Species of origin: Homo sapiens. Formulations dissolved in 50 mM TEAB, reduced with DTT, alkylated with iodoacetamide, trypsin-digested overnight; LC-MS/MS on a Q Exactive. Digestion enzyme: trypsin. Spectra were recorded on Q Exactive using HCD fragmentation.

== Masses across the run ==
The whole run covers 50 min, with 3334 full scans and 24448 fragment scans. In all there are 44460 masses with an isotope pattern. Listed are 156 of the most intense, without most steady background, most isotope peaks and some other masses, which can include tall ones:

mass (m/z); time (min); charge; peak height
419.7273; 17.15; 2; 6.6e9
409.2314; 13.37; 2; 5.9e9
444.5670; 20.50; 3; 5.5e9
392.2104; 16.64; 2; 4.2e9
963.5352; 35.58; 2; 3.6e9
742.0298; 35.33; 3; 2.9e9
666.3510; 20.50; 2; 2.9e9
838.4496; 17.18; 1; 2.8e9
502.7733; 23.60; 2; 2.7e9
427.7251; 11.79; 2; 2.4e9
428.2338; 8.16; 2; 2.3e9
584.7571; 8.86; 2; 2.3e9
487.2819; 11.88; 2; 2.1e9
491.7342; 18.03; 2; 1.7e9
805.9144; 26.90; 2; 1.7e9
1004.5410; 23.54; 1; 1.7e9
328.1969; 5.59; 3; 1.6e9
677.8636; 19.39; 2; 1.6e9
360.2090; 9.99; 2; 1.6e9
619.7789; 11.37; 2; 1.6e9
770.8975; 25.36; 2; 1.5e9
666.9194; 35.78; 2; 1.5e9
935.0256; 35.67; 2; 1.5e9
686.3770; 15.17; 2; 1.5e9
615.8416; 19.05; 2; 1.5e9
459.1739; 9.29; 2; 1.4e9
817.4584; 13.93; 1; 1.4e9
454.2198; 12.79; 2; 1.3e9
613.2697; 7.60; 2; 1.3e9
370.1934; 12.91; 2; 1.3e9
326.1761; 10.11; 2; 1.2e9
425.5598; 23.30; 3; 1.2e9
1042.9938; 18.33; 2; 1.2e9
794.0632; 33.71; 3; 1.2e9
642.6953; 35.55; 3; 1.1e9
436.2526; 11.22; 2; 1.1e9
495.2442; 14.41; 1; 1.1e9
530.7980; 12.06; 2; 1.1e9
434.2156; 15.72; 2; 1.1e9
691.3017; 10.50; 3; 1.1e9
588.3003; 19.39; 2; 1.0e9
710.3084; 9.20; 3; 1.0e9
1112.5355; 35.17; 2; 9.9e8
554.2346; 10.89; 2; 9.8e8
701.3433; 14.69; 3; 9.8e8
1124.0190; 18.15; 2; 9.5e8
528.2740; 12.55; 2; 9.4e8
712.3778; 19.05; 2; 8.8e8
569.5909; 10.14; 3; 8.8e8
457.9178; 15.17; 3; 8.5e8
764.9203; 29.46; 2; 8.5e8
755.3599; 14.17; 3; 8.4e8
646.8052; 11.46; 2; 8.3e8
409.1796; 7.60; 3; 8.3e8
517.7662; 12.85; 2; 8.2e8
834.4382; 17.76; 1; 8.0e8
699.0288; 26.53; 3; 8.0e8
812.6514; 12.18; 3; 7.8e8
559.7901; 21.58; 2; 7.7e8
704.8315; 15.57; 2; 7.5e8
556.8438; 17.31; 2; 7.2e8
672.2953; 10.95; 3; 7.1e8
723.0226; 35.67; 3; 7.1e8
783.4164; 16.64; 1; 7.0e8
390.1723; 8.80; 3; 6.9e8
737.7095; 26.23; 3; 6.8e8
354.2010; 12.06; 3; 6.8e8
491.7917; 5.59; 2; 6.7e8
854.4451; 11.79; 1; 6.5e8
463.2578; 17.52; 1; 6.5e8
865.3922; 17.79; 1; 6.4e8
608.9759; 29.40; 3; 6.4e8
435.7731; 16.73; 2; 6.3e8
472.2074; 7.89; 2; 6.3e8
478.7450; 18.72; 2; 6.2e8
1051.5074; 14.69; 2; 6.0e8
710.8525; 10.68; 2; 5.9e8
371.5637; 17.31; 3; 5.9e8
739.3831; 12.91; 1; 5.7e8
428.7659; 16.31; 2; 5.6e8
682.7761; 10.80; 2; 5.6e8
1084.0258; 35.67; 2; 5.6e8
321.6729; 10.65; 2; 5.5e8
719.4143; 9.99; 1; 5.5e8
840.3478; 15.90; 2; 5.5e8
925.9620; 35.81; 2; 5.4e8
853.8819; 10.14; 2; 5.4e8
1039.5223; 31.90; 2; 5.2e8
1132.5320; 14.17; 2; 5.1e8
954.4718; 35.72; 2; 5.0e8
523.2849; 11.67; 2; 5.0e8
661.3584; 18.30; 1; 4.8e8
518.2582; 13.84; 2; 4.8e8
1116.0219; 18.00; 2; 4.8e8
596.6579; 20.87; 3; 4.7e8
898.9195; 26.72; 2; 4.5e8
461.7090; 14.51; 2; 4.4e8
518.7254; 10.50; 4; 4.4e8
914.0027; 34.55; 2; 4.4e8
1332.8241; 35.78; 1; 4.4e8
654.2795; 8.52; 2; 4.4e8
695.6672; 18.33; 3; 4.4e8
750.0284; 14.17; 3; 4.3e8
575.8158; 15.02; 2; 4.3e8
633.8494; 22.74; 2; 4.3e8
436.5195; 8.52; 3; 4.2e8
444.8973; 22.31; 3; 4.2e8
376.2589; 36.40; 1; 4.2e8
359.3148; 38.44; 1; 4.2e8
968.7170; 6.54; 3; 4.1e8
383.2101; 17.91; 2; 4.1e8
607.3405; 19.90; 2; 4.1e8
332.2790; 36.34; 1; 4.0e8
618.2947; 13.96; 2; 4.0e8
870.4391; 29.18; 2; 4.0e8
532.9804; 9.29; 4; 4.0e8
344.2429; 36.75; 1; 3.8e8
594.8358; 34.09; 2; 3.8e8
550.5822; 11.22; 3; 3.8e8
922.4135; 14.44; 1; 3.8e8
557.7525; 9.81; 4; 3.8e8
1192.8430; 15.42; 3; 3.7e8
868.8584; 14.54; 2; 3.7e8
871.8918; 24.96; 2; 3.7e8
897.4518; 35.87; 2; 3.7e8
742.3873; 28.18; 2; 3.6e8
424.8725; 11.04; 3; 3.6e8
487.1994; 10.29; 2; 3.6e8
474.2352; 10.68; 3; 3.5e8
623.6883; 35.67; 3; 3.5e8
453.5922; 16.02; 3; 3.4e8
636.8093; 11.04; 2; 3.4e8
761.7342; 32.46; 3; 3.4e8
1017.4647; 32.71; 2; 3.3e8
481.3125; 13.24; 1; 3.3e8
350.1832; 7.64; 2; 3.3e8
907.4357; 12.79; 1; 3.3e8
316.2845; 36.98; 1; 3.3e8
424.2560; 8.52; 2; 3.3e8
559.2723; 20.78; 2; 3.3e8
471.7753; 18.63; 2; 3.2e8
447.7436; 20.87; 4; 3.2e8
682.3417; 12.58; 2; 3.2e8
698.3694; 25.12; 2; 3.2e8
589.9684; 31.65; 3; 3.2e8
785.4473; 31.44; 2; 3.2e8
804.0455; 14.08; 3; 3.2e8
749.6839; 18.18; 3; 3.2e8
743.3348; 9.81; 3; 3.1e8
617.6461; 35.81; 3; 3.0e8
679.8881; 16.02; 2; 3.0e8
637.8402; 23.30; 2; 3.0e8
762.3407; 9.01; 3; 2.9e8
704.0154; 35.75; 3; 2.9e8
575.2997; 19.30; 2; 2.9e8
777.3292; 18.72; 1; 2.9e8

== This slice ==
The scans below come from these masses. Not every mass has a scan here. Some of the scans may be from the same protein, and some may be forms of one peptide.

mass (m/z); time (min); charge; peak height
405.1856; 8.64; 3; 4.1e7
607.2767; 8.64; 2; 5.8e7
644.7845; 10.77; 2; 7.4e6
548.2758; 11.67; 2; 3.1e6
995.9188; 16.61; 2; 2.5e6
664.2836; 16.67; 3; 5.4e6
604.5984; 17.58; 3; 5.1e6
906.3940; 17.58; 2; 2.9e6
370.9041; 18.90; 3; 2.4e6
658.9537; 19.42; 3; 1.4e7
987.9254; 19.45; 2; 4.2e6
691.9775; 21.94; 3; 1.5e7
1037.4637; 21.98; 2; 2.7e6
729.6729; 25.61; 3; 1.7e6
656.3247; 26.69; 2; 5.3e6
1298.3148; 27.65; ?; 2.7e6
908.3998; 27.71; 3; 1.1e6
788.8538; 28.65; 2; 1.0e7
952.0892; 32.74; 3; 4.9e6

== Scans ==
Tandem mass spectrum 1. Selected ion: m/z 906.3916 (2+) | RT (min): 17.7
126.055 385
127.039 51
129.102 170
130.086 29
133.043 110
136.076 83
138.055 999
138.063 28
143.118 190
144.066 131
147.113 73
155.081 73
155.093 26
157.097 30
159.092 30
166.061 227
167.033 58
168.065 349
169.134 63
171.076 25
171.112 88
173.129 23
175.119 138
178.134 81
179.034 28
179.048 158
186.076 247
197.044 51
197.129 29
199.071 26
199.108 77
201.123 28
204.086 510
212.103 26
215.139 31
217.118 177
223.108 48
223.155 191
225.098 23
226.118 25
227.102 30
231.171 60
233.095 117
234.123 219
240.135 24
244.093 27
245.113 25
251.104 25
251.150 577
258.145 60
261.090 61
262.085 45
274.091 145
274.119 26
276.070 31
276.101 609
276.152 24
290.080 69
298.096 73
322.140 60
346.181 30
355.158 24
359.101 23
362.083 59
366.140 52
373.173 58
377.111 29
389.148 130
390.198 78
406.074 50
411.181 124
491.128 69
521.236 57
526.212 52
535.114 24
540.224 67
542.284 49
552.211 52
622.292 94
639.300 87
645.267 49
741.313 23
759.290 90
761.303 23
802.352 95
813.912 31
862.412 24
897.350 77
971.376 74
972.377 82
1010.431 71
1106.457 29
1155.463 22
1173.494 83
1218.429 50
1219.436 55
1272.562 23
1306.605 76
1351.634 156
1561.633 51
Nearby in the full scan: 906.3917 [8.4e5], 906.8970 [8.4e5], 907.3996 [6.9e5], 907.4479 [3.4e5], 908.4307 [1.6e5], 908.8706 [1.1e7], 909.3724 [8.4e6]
Annotation:
147.113 y1
276.152 y2
390.198 y3
521.236 y4
622.292 y5
897.350 y7
1010.431 y8
1173.494 y9
1272.562 y10
1561.633 y12
251.150 b2
411.181 b3
540.224 b4
639.300 b5
802.352 b6
129.102 y1-H2O
130.086 y1-NH3
258.145 y2-H2O
373.173 y3-NH3
223.155 a2
359.101 internal C[Carbamidomethyl]DT-H2O
377.111 internal C[Carbamidomethyl]DT
389.148 internal C[Carbamidomethyl]EV
526.212 internal HC[Carbamidomethyl]EV
552.211 internal C[Carbamidomethyl]EVY
133.043 immonium C(cam)
136.076 immonium Y
Best match: LHC[Carbamidomethyl]EVYLC[Carbamidomethyl]DTMNEK 99%

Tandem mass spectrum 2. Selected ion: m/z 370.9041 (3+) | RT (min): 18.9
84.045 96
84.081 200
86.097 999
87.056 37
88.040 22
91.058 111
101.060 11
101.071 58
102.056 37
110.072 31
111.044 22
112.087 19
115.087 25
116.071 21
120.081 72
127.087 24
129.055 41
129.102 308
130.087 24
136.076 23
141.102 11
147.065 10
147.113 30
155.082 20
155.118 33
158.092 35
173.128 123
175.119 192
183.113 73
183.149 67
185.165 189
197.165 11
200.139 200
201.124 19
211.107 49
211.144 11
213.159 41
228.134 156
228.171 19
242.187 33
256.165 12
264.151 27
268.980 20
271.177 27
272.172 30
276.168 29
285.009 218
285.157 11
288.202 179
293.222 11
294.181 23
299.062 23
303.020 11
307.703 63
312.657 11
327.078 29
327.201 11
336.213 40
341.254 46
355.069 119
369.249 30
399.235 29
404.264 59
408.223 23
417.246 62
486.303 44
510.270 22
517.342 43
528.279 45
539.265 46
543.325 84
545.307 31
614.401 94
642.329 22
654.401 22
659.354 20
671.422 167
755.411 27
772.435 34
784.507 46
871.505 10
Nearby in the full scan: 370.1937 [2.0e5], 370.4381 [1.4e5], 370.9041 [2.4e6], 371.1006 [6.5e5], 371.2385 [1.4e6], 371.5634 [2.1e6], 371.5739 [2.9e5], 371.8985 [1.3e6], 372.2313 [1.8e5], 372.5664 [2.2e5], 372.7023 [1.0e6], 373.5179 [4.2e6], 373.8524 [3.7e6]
Annotation:
147.113 y1
404.264 y3
517.342 y4
614.401 y5
307.703 y5^2+
671.422 y6
336.213 y6^2+
784.507 y7
213.159 b2
327.201 b3
129.102 y1-H2O
130.087 y1-NH3
654.401 y6-NH3
185.165 a2
285.157 internal NLG
84.081 immonium K-NH3
86.097 immonium L/I
87.056 immonium N
112.087 immonium R-NH3
Best match: VLNLGPITRK 99%

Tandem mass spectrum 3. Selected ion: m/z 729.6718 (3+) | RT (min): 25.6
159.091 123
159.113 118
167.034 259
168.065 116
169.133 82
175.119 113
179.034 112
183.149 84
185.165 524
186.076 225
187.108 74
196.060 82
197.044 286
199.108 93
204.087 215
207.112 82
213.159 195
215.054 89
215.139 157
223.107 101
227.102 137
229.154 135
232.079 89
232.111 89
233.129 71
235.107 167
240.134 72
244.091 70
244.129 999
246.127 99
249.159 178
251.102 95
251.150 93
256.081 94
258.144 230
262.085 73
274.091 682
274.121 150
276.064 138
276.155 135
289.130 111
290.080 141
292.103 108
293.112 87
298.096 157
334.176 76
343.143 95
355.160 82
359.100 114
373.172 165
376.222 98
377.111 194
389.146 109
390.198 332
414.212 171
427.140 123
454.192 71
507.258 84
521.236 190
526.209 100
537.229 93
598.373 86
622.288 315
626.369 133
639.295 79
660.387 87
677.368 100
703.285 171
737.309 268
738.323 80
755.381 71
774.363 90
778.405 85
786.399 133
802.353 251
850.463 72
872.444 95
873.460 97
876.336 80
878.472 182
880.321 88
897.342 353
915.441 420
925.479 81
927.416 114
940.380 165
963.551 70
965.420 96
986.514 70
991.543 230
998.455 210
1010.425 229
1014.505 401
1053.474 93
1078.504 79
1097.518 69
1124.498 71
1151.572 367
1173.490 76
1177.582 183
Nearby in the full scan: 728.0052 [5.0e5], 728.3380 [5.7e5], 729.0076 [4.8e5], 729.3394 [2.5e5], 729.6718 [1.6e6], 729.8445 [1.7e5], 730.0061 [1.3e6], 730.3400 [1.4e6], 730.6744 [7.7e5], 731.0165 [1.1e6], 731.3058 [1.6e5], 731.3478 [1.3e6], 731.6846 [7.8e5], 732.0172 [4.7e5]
Against scan 1, the neutral mass is about 375.22 Da heavier. The peaks in common include that scan's y2, y3, y4, y5, y7, y8 and y9. Moved by the same mass: that scan's b2 to 626.369 (b5 here), b3 to 786.399 (b6 here), b4 to 915.441 (b7 here), b5 to 1014.505 (b8 here).
Annotation:
276.155 y2
390.198 y3
521.236 y4
622.288 y5
737.309 y6
897.342 y7
1010.425 y8
1173.490 y9
213.159 b2
376.222 b3
626.369 b5
786.399 b6
915.441 b7
1014.505 b8
258.144 y2-H2O
373.172 y3-NH3
880.321 y7-NH3
185.165 a2
598.373 a5
986.514 a8
359.100 internal C[Carbamidomethyl]DT-H2O
377.111 internal C[Carbamidomethyl]DT
389.146 internal C[Carbamidomethyl]EV
414.212 internal YLH
427.140 internal HC[Carbamidomethyl]E
526.209 internal HC[Carbamidomethyl]EV
Best match: LVYLHC[Carbamidomethyl]EVYLC[Carbamidomethyl]DTMNEK 99%

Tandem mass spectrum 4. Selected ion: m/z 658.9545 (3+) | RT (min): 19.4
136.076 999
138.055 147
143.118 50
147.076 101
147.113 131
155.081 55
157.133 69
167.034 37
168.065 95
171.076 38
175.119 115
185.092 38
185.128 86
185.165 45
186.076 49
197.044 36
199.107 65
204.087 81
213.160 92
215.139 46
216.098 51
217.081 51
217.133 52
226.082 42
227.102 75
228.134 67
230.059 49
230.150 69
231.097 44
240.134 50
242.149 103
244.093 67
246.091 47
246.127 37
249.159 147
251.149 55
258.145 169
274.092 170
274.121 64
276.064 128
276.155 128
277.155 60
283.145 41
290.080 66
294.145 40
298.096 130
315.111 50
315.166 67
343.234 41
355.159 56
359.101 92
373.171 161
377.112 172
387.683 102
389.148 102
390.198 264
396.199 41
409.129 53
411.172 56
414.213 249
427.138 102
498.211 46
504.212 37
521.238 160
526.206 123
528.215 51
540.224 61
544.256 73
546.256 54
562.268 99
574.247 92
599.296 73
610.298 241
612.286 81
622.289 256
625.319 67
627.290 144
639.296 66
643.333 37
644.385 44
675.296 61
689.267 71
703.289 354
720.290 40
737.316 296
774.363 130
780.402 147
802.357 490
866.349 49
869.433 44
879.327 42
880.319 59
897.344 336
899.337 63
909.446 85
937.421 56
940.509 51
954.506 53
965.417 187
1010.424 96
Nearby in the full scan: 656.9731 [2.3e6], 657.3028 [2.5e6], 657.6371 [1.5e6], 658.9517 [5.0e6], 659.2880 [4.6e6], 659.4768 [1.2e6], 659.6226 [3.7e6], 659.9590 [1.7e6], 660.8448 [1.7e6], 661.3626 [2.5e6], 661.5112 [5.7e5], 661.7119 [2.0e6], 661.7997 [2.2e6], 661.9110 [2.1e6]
Relative to scan 1, the neutral mass is about 163.07 Da heavier. The peaks in common include scan 1's y1, y2, y3, y4, y5, y7 and y8. Moved by the same mass: scan 1's b2 to 414.213 (b3 here), b3 to 574.247 (b4 here), b4 to 703.289 (b5 here), b5 to 802.357 (b6 here), b6 to 965.417 (b7 here).
Annotation:
147.113 y1
276.155 y2
390.198 y3
521.238 y4
622.289 y5
737.316 y6
897.344 y7
1010.424 y8
277.155 b2
414.213 b3
574.247 b4
703.289 b5
802.357 b6
965.417 b7
258.145 y2-H2O
373.171 y3-NH3
504.212 y4-NH3
720.290 y6-NH3
879.327 y7-H2O
880.319 y7-NH3
396.199 b3-H2O
249.159 a2
675.296 a5
774.363 a6
937.421 a7
216.098 internal NE-CO
217.081 internal DT
226.082 internal NE-H2O
244.093 internal NE
246.091 internal MN
246.127 internal LC[Carbamidomethyl]-CO
251.149 internal LH
274.121 internal LC[Carbamidomethyl]
276.064 internal C[Carbamidomethyl]D
290.080 internal C[Carbamidomethyl]E
298.096 internal HC[Carbamidomethyl]
359.101 internal C[Carbamidomethyl]DT-H2O
377.112 internal C[Carbamidomethyl]DT
389.148 internal C[Carbamidomethyl]EV
409.129 internal HC[Carbamidomethyl]E-H2O
427.138 internal HC[Carbamidomethyl]E
526.206 internal HC[Carbamidomethyl]EV
540.224 internal LHC[Carbamidomethyl]E
136.076 immonium Y
Best match: YLHC[Carbamidomethyl]EVYLC[Carbamidomethyl]DTMNEK 99%

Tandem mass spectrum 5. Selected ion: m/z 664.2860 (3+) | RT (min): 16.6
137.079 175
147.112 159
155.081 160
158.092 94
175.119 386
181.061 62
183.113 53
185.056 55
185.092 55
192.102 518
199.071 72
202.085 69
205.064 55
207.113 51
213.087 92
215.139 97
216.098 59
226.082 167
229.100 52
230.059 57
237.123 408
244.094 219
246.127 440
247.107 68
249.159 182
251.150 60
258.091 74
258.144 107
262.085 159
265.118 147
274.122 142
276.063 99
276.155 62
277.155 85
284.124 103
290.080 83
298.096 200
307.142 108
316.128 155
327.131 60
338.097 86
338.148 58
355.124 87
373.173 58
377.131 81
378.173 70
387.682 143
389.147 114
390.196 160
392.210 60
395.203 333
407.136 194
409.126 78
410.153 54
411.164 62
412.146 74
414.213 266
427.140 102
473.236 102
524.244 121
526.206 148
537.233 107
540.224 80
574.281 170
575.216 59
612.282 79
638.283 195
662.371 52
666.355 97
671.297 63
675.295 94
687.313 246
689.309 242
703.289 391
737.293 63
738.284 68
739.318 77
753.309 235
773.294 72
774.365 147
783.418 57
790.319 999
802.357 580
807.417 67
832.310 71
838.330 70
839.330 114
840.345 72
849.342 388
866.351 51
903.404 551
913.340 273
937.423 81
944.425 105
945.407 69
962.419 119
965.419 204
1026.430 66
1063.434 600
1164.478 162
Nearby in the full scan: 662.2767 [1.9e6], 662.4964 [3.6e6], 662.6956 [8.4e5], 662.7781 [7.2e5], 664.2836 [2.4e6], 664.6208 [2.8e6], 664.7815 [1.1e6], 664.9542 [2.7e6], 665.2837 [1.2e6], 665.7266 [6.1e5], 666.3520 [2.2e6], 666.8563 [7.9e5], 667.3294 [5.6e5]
Against scan 4, the neutral mass is about 15.99 Da heavier. Shared peaks include that scan's b2, b3, b5, b6, b7, y1, y2 and y3. Shifted by that mass: that scan's y4 to 537.233, y5 to 638.283, y6 to 753.309, y7 to 913.340, y8 to 1026.430.
Annotation:
147.112 y1
276.155 y2
390.196 y3
537.233 y4
638.283 y5
753.309 y6
913.340 y7
1026.430 y8
277.155 b2
414.213 b3
703.289 b5
802.357 b6
965.419 b7
258.144 y2-H2O
373.173 y3-NH3
473.236 y4-CH4SO
574.281 y5-CH4SO
689.309 y6-CH4SO
962.419 y8-CH4SO
849.342 b13-H2O^2+
249.159 a2
675.295 a5
774.365 a6
937.423 a7
389.147 internal C[Carbamidomethyl]EV
409.126 internal HC[Carbamidomethyl]E-H2O
427.140 internal HC[Carbamidomethyl]E
526.206 internal HC[Carbamidomethyl]EV
540.224 internal LHC[Carbamidomethyl]E
Best match: YLHC[Carbamidomethyl]EVYLC[Carbamidomethyl]DTM[Oxidation]NEK 99%

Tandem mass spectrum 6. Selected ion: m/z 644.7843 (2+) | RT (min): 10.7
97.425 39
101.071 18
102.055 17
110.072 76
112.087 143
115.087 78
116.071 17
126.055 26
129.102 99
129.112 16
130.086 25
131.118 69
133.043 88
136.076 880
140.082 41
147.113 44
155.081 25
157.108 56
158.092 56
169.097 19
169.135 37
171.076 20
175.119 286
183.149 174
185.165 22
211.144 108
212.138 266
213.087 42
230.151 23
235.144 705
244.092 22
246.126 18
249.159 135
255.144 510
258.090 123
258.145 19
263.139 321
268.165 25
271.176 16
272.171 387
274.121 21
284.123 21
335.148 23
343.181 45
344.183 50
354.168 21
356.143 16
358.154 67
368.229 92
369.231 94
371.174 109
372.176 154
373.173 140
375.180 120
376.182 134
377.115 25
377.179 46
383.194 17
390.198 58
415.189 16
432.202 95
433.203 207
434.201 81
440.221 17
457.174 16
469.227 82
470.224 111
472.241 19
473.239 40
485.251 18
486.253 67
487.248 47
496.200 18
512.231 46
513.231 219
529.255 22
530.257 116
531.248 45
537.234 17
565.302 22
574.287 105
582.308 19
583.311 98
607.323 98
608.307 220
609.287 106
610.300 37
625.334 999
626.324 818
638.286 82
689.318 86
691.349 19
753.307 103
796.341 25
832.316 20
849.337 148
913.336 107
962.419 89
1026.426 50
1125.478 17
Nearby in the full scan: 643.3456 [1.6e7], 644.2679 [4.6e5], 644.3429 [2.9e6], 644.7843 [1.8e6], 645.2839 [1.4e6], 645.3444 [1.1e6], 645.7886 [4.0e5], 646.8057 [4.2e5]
Compared with scan 5, this peptide measures about 702.28 Da lighter. Shared peaks include that scan's y1, y3, y4, y5, y6, y7 and y8. Shifted by that mass: that scan's b7 to 263.139 (b2 here).
Annotation:
147.113 y1
390.198 y3
537.234 y4
638.286 y5
753.307 y6
913.336 y7
457.174 y7^2+
1026.426 y8
263.139 b2
129.102 y1-H2O
130.086 y1-NH3
258.145 y2-H2O
373.173 y3-NH3
574.287 y5-CH4SO
849.337 y7-CH4SO
962.419 y8-CH4SO
235.144 a2
377.115 internal C[Carbamidomethyl]DT
102.055 immonium E
133.043 immonium C(cam)
136.076 immonium Y
Best match: VYLC[Carbamidomethyl]DTM[Oxidation]NEK 95%

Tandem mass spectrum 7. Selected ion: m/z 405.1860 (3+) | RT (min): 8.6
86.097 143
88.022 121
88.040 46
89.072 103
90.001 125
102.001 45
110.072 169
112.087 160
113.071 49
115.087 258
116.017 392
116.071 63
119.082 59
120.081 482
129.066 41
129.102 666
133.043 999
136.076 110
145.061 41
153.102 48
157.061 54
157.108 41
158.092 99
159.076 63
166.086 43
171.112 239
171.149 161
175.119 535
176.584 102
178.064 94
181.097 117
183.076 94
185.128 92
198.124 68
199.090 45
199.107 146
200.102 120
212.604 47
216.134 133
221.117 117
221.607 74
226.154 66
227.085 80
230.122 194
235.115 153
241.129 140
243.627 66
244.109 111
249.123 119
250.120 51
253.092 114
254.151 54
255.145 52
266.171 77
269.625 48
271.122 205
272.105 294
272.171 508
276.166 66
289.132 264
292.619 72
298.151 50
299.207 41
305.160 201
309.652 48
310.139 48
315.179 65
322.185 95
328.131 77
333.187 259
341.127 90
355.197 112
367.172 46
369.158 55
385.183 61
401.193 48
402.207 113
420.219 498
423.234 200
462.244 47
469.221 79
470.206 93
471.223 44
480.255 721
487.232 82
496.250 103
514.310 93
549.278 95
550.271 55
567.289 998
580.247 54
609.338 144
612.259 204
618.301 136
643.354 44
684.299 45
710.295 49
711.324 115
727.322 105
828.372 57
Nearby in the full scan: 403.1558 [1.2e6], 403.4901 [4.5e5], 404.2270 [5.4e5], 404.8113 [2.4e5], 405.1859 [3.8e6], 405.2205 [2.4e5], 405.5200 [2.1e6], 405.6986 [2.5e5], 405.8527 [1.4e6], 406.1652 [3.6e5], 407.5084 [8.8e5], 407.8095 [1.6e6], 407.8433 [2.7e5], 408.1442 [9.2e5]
Annotation:
166.086 y1
322.185 y2
423.234 y3
480.255 y4
567.289 y5
727.322 y6
828.372 y7
289.132 b2
487.232 b4
305.160 y2-NH3
462.244 y4-H2O
549.278 y5-H2O
710.295 y6-NH3
271.122 b2-H2O
272.105 b2-NH3
369.158 b3-NH3
469.221 b4-H2O
470.206 b4-NH3
235.115 b4-H2O^2+
133.043 a1
315.179 internal GTR
402.207 internal SGTR
112.087 immonium R-NH3
120.081 immonium F
Best match: C[Carbamidomethyl]KPTC[Carbamidomethyl]SGTRF 98%

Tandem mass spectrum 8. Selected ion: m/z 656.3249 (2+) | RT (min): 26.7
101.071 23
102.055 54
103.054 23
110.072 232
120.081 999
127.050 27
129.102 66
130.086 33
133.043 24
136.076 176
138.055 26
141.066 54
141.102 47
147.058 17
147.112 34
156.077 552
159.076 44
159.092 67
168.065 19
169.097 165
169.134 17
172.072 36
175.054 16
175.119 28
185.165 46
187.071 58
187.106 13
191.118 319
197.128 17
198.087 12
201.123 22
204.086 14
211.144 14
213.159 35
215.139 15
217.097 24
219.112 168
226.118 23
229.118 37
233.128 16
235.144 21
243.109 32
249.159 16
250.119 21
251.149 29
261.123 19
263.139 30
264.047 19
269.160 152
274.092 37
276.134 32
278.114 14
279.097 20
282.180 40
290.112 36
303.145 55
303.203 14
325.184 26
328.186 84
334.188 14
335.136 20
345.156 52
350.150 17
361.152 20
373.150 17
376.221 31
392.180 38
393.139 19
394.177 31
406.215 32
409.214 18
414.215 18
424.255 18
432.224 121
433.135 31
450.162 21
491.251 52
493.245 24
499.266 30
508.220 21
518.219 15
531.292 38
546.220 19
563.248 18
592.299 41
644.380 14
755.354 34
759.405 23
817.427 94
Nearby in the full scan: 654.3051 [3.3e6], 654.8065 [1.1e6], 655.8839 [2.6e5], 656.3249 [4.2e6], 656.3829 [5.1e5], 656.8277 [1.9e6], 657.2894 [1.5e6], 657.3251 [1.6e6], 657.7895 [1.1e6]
Annotation:
156.077 y1
269.160 y2
432.224 y3
531.292 y4
644.380 y5
759.405 y6
219.112 b2
276.134 b3
251.149 y2-H2O
414.215 y3-H2O
373.150 b4-NH3
191.118 a2
172.072 internal GN
185.165 internal LV-CO
201.123 internal DL-CO
213.159 internal LV
229.118 internal DL
235.144 internal VY-CO
243.109 internal AGN
250.119 internal NY-CO
263.139 internal VY
278.114 internal NY
279.097 internal YD
328.186 internal DLV
335.136 internal GNY
376.221 internal LVY
392.180 internal YDL
393.139 internal NYD
450.162 internal GNYD
491.251 internal YDLV
110.072 immonium H
120.081 immonium F
136.076 immonium Y
Best match: FAGNYDLVYLH 99%

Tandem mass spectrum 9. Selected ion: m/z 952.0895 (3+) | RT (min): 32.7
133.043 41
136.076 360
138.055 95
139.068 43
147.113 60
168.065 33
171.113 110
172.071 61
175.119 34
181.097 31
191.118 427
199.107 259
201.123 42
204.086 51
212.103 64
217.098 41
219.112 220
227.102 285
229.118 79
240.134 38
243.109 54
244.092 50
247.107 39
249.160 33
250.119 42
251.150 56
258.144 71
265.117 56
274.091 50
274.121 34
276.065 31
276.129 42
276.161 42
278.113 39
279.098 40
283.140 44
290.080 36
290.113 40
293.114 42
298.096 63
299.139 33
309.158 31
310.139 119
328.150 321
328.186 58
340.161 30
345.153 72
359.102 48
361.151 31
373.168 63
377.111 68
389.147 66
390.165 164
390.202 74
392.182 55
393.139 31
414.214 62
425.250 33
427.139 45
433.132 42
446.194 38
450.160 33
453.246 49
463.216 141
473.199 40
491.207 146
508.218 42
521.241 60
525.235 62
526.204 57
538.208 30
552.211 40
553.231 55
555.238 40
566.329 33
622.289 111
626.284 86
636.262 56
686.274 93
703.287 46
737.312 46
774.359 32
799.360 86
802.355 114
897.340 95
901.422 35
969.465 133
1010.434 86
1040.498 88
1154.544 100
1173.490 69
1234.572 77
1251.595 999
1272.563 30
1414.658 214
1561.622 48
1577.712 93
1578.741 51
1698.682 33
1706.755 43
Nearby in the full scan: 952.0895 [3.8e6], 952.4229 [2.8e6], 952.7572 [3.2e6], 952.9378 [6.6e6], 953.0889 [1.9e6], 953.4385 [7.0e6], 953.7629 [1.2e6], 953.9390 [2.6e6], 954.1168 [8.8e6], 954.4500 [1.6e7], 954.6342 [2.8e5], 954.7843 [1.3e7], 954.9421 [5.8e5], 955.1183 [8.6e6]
Compared with scan 3, this peptide measures about 667.25 Da heavier. The peaks in common include scan 3's y2, y3, y4, y5, y6, y7, y8 and y9.
Annotation:
147.113 y1
276.161 y2
390.202 y3
521.241 y4
622.289 y5
737.312 y6
897.340 y7
1010.434 y8
1173.490 y9
1272.563 y10
1561.622 y12
1698.682 y13
219.112 b2
276.129 b3
553.231 b5
258.144 y2-H2O
373.168 y3-NH3
191.118 a2
243.109 internal AGN
328.186 internal DLV
359.102 internal C[Carbamidomethyl]DT-H2O
377.111 internal C[Carbamidomethyl]DT
389.147 internal C[Carbamidomethyl]EV
392.182 internal YDL
393.139 internal NYD
414.214 internal YLH
427.139 internal HC[Carbamidomethyl]E
450.160 internal GNYD
526.204 internal HC[Carbamidomethyl]EV
552.211 internal C[Carbamidomethyl]EVY
133.043 immonium C(cam)
136.076 immonium Y
Best match: FAGNYDLVYLHC[Carbamidomethyl]EVYLC[Carbamidomethyl]DTMNEK 99%

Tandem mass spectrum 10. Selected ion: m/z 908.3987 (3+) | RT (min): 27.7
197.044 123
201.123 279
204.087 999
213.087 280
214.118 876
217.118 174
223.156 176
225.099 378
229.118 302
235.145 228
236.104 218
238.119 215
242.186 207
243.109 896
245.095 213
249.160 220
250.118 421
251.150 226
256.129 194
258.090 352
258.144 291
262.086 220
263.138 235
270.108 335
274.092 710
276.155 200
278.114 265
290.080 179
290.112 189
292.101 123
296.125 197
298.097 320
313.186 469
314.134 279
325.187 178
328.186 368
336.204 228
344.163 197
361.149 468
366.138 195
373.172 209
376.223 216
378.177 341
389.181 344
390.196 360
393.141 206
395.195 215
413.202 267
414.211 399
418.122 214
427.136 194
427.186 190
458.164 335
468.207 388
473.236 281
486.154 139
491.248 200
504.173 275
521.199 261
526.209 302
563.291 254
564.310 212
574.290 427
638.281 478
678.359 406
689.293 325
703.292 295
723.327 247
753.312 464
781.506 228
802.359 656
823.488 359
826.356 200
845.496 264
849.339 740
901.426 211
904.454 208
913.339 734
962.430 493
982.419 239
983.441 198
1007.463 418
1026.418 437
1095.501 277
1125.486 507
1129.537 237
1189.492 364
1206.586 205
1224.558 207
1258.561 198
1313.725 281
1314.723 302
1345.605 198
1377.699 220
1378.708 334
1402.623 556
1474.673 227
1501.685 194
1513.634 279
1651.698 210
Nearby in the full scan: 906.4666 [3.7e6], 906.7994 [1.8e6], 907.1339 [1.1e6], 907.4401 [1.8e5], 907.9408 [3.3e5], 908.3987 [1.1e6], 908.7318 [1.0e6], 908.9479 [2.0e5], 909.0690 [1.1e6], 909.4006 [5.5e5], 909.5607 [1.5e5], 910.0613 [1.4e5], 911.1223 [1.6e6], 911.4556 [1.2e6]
Against scan 5, this peptide measures about 732.34 Da heavier. The peaks in common include scan 5's y2, y3, y5, y6, y7 and y8.
Annotation:
276.155 y2
390.196 y3
638.281 y5
753.312 y6
913.339 y7
1026.418 y8
1189.492 y9
243.109 b3
521.199 b5
258.144 y2-H2O
373.172 y3-NH3
473.236 y4-CH4SO
962.430 y8-CH4SO
1125.486 y9-CH4SO
1224.558 y10-CH4SO
1513.634 y12-CH4SO
849.339 y13-NH3^2+
225.099 b3-H2O
504.173 b5-NH3
1129.537 b10-NH3
328.186 internal DLV
376.223 internal LVY
393.141 internal NYD
414.211 internal YLH
491.248 internal YDLV
526.209 internal HC[Carbamidomethyl]EV
Best match: AGNYDLVYLHC[Carbamidomethyl]EVYLC[Carbamidomethyl]DTM[Oxidation]NEK 90%

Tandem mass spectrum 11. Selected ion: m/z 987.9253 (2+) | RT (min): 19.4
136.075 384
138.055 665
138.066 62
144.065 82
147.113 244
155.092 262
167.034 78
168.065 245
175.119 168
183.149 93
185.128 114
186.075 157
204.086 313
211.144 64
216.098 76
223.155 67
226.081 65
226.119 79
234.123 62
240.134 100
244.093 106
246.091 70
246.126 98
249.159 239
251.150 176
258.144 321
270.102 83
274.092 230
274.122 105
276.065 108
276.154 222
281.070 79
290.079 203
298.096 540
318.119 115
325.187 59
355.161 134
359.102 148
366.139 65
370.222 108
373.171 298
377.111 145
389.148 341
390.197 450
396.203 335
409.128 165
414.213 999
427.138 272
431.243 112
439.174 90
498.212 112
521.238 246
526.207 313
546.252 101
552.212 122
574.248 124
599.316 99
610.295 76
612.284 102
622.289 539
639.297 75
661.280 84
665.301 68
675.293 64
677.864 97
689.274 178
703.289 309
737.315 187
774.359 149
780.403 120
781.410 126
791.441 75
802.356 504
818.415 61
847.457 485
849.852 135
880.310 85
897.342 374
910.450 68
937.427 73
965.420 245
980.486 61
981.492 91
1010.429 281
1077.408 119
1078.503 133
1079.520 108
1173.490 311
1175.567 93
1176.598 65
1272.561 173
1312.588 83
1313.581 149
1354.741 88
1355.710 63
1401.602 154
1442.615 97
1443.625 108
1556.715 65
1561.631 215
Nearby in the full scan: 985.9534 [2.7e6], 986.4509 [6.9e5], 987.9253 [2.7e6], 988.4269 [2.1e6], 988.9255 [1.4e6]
Same neutral mass as scan 4, in a different charge state and at about the same time. The peaks in common include that scan's y1, y2, y3, y4, y5, y6, y7 and y8.
Annotation:
147.113 y1
276.154 y2
390.197 y3
521.238 y4
622.289 y5
737.315 y6
897.342 y7
1010.429 y8
1173.490 y9
1272.561 y10
1401.602 y11
1561.631 y12
849.852 y13^2+
414.213 b3
574.248 b4
703.289 b5
802.356 b6
965.420 b7
1078.503 b8
258.144 y2-H2O
373.171 y3-NH3
880.310 y7-NH3
396.203 b3-H2O
249.159 a2
546.252 a4
675.293 a5
774.359 a6
937.427 a7
216.098 internal NE-CO
223.155 internal LH-CO
226.081 internal NE-H2O
244.093 internal NE
246.091 internal MN
246.126 internal LC[Carbamidomethyl]-CO
251.150 internal LH
270.102 internal HC[Carbamidomethyl]-CO
274.122 internal LC[Carbamidomethyl]
276.065 internal C[Carbamidomethyl]D
290.079 internal C[Carbamidomethyl]E
298.096 internal HC[Carbamidomethyl]
359.102 internal C[Carbamidomethyl]DT-H2O
377.111 internal C[Carbamidomethyl]DT
389.148 internal C[Carbamidomethyl]EV
409.128 internal HC[Carbamidomethyl]E-H2O
427.138 internal HC[Carbamidomethyl]E
526.207 internal HC[Carbamidomethyl]EV
552.212 internal C[Carbamidomethyl]EVY
136.075 immonium Y
Best match: YLHC[Carbamidomethyl]EVYLC[Carbamidomethyl]DTMNEK 99%

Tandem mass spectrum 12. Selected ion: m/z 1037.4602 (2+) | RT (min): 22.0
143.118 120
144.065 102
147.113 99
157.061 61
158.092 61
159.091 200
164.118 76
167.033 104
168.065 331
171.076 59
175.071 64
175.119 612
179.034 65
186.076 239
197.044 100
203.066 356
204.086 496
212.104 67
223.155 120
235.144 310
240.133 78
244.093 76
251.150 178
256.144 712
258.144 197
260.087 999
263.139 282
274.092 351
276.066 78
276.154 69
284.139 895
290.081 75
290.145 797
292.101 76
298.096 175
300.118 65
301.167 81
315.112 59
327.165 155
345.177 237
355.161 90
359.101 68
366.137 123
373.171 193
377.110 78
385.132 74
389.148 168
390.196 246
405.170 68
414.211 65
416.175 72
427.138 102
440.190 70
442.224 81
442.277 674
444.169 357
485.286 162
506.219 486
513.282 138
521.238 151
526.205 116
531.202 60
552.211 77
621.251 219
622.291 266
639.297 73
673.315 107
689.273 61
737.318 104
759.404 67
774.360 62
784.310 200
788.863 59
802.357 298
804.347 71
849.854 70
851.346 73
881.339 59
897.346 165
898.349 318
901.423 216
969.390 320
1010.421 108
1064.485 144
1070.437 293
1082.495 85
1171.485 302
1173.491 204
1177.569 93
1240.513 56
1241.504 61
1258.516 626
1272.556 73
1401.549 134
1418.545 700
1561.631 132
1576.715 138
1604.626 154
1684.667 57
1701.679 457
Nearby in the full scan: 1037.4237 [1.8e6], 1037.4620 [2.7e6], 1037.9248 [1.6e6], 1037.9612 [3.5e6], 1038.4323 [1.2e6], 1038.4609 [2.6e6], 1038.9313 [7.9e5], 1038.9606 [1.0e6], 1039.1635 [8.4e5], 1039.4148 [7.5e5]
Compared with scan 4, this peptide measures about 99.06 Da heavier. Shared peaks include that scan's y1, y2, y3, y4, y5, y6, y7 and y8. Moved by the same mass: scan 4's b3 to 513.282 (b4 here), b4 to 673.315 (b5 here), b5 to 802.357 (b6 here), b6 to 901.423 (b7 here), b7 to 1064.485 (b8 here).
Annotation:
147.113 y1
276.154 y2
390.196 y3
521.238 y4
622.291 y5
737.318 y6
897.346 y7
1010.421 y8
1173.491 y9
1272.556 y10
1561.631 y12
849.854 y13^2+
263.139 b2
513.282 b4
673.315 b5
802.357 b6
901.423 b7
1064.485 b8
1177.569 b9
258.144 y2-H2O
373.171 y3-NH3
235.144 a2
485.286 a4
774.360 a6
Best match: VYLHC[Carbamidomethyl]EVYLC[Carbamidomethyl]DTMNEK 99%

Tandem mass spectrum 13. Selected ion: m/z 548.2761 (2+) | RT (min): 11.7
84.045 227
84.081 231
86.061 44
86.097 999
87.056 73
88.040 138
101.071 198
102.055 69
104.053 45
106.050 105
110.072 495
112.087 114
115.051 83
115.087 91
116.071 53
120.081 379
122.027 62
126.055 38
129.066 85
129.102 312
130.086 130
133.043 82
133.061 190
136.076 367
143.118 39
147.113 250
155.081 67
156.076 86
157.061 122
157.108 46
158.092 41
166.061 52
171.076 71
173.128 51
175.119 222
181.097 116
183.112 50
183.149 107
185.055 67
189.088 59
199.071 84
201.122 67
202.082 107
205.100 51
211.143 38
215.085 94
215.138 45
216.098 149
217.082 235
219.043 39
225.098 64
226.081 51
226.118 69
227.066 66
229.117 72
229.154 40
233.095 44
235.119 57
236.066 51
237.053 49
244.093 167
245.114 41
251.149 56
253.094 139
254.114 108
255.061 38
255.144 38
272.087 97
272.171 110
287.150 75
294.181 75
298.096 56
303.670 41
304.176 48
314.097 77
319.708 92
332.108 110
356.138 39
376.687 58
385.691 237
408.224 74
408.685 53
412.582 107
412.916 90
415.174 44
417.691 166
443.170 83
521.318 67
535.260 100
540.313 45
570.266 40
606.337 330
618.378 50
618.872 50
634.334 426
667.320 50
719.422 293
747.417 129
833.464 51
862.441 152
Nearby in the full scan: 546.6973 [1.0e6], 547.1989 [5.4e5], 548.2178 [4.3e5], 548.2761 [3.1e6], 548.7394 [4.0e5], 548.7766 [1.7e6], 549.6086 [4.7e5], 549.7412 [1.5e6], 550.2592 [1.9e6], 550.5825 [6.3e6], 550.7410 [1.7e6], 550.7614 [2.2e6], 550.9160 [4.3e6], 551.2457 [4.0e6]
Annotation:
106.050 y1
304.176 b2
535.260 b5
634.334 b6
747.417 b7
862.441 b8
88.040 y1-H2O
216.098 y2-H2O
217.082 y2-NH3
332.108 y3-NH3
287.150 b2-NH3
606.337 a6
719.422 a7
84.045 immonium Q-NH3
86.097 immonium L/I
101.071 immonium Q
112.087 immonium R-NH3
120.081 immonium F
Best match: FRSGSVIDQS 99%

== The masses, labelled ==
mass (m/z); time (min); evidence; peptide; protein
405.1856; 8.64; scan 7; C[Carbamidomethyl]KPTC[Carbamidomethyl]SGTRF; UMOD
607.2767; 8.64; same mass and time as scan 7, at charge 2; C[Carbamidomethyl]KPTC[Carbamidomethyl]SGTRF; UMOD
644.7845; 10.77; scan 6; VYLC[Carbamidomethyl]DTM[Oxidation]NEK; UMOD
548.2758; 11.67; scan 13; FRSGSVIDQS; UMOD
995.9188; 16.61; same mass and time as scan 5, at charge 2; YLHC[Carbamidomethyl]EVYLC[Carbamidomethyl]DTM[Oxidation]NEK; UMOD
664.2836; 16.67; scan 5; YLHC[Carbamidomethyl]EVYLC[Carbamidomethyl]DTM[Oxidation]NEK; UMOD
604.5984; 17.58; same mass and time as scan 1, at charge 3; LHC[Carbamidomethyl]EVYLC[Carbamidomethyl]DTMNEK; UMOD
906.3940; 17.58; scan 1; LHC[Carbamidomethyl]EVYLC[Carbamidomethyl]DTMNEK; UMOD
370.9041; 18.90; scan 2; VLNLGPITRK; UMOD
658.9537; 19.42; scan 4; YLHC[Carbamidomethyl]EVYLC[Carbamidomethyl]DTMNEK; UMOD
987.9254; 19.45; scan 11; YLHC[Carbamidomethyl]EVYLC[Carbamidomethyl]DTMNEK; UMOD
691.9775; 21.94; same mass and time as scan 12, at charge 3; VYLHC[Carbamidomethyl]EVYLC[Carbamidomethyl]DTMNEK; UMOD
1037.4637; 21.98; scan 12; VYLHC[Carbamidomethyl]EVYLC[Carbamidomethyl]DTMNEK; UMOD
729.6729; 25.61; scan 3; LVYLHC[Carbamidomethyl]EVYLC[Carbamidomethyl]DTMNEK; UMOD
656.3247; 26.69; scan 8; FAGNYDLVYLH; UMOD
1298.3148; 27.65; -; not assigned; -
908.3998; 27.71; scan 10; AGNYDLVYLHC[Carbamidomethyl]EVYLC[Carbamidomethyl]DTM[Oxidation]NEK; UMOD
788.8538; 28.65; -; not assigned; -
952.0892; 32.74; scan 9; FAGNYDLVYLHC[Carbamidomethyl]EVYLC[Carbamidomethyl]DTMNEK; UMOD

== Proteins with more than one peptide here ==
- Scans 1, 2, 3, 4, 5, 6, 7, 8, 9, 10, 11, 12 and 13: 11 peptides of Uromodulin (UMOD, P07911). These scans cover residues 555-596 and 598-607 of its 640 residues.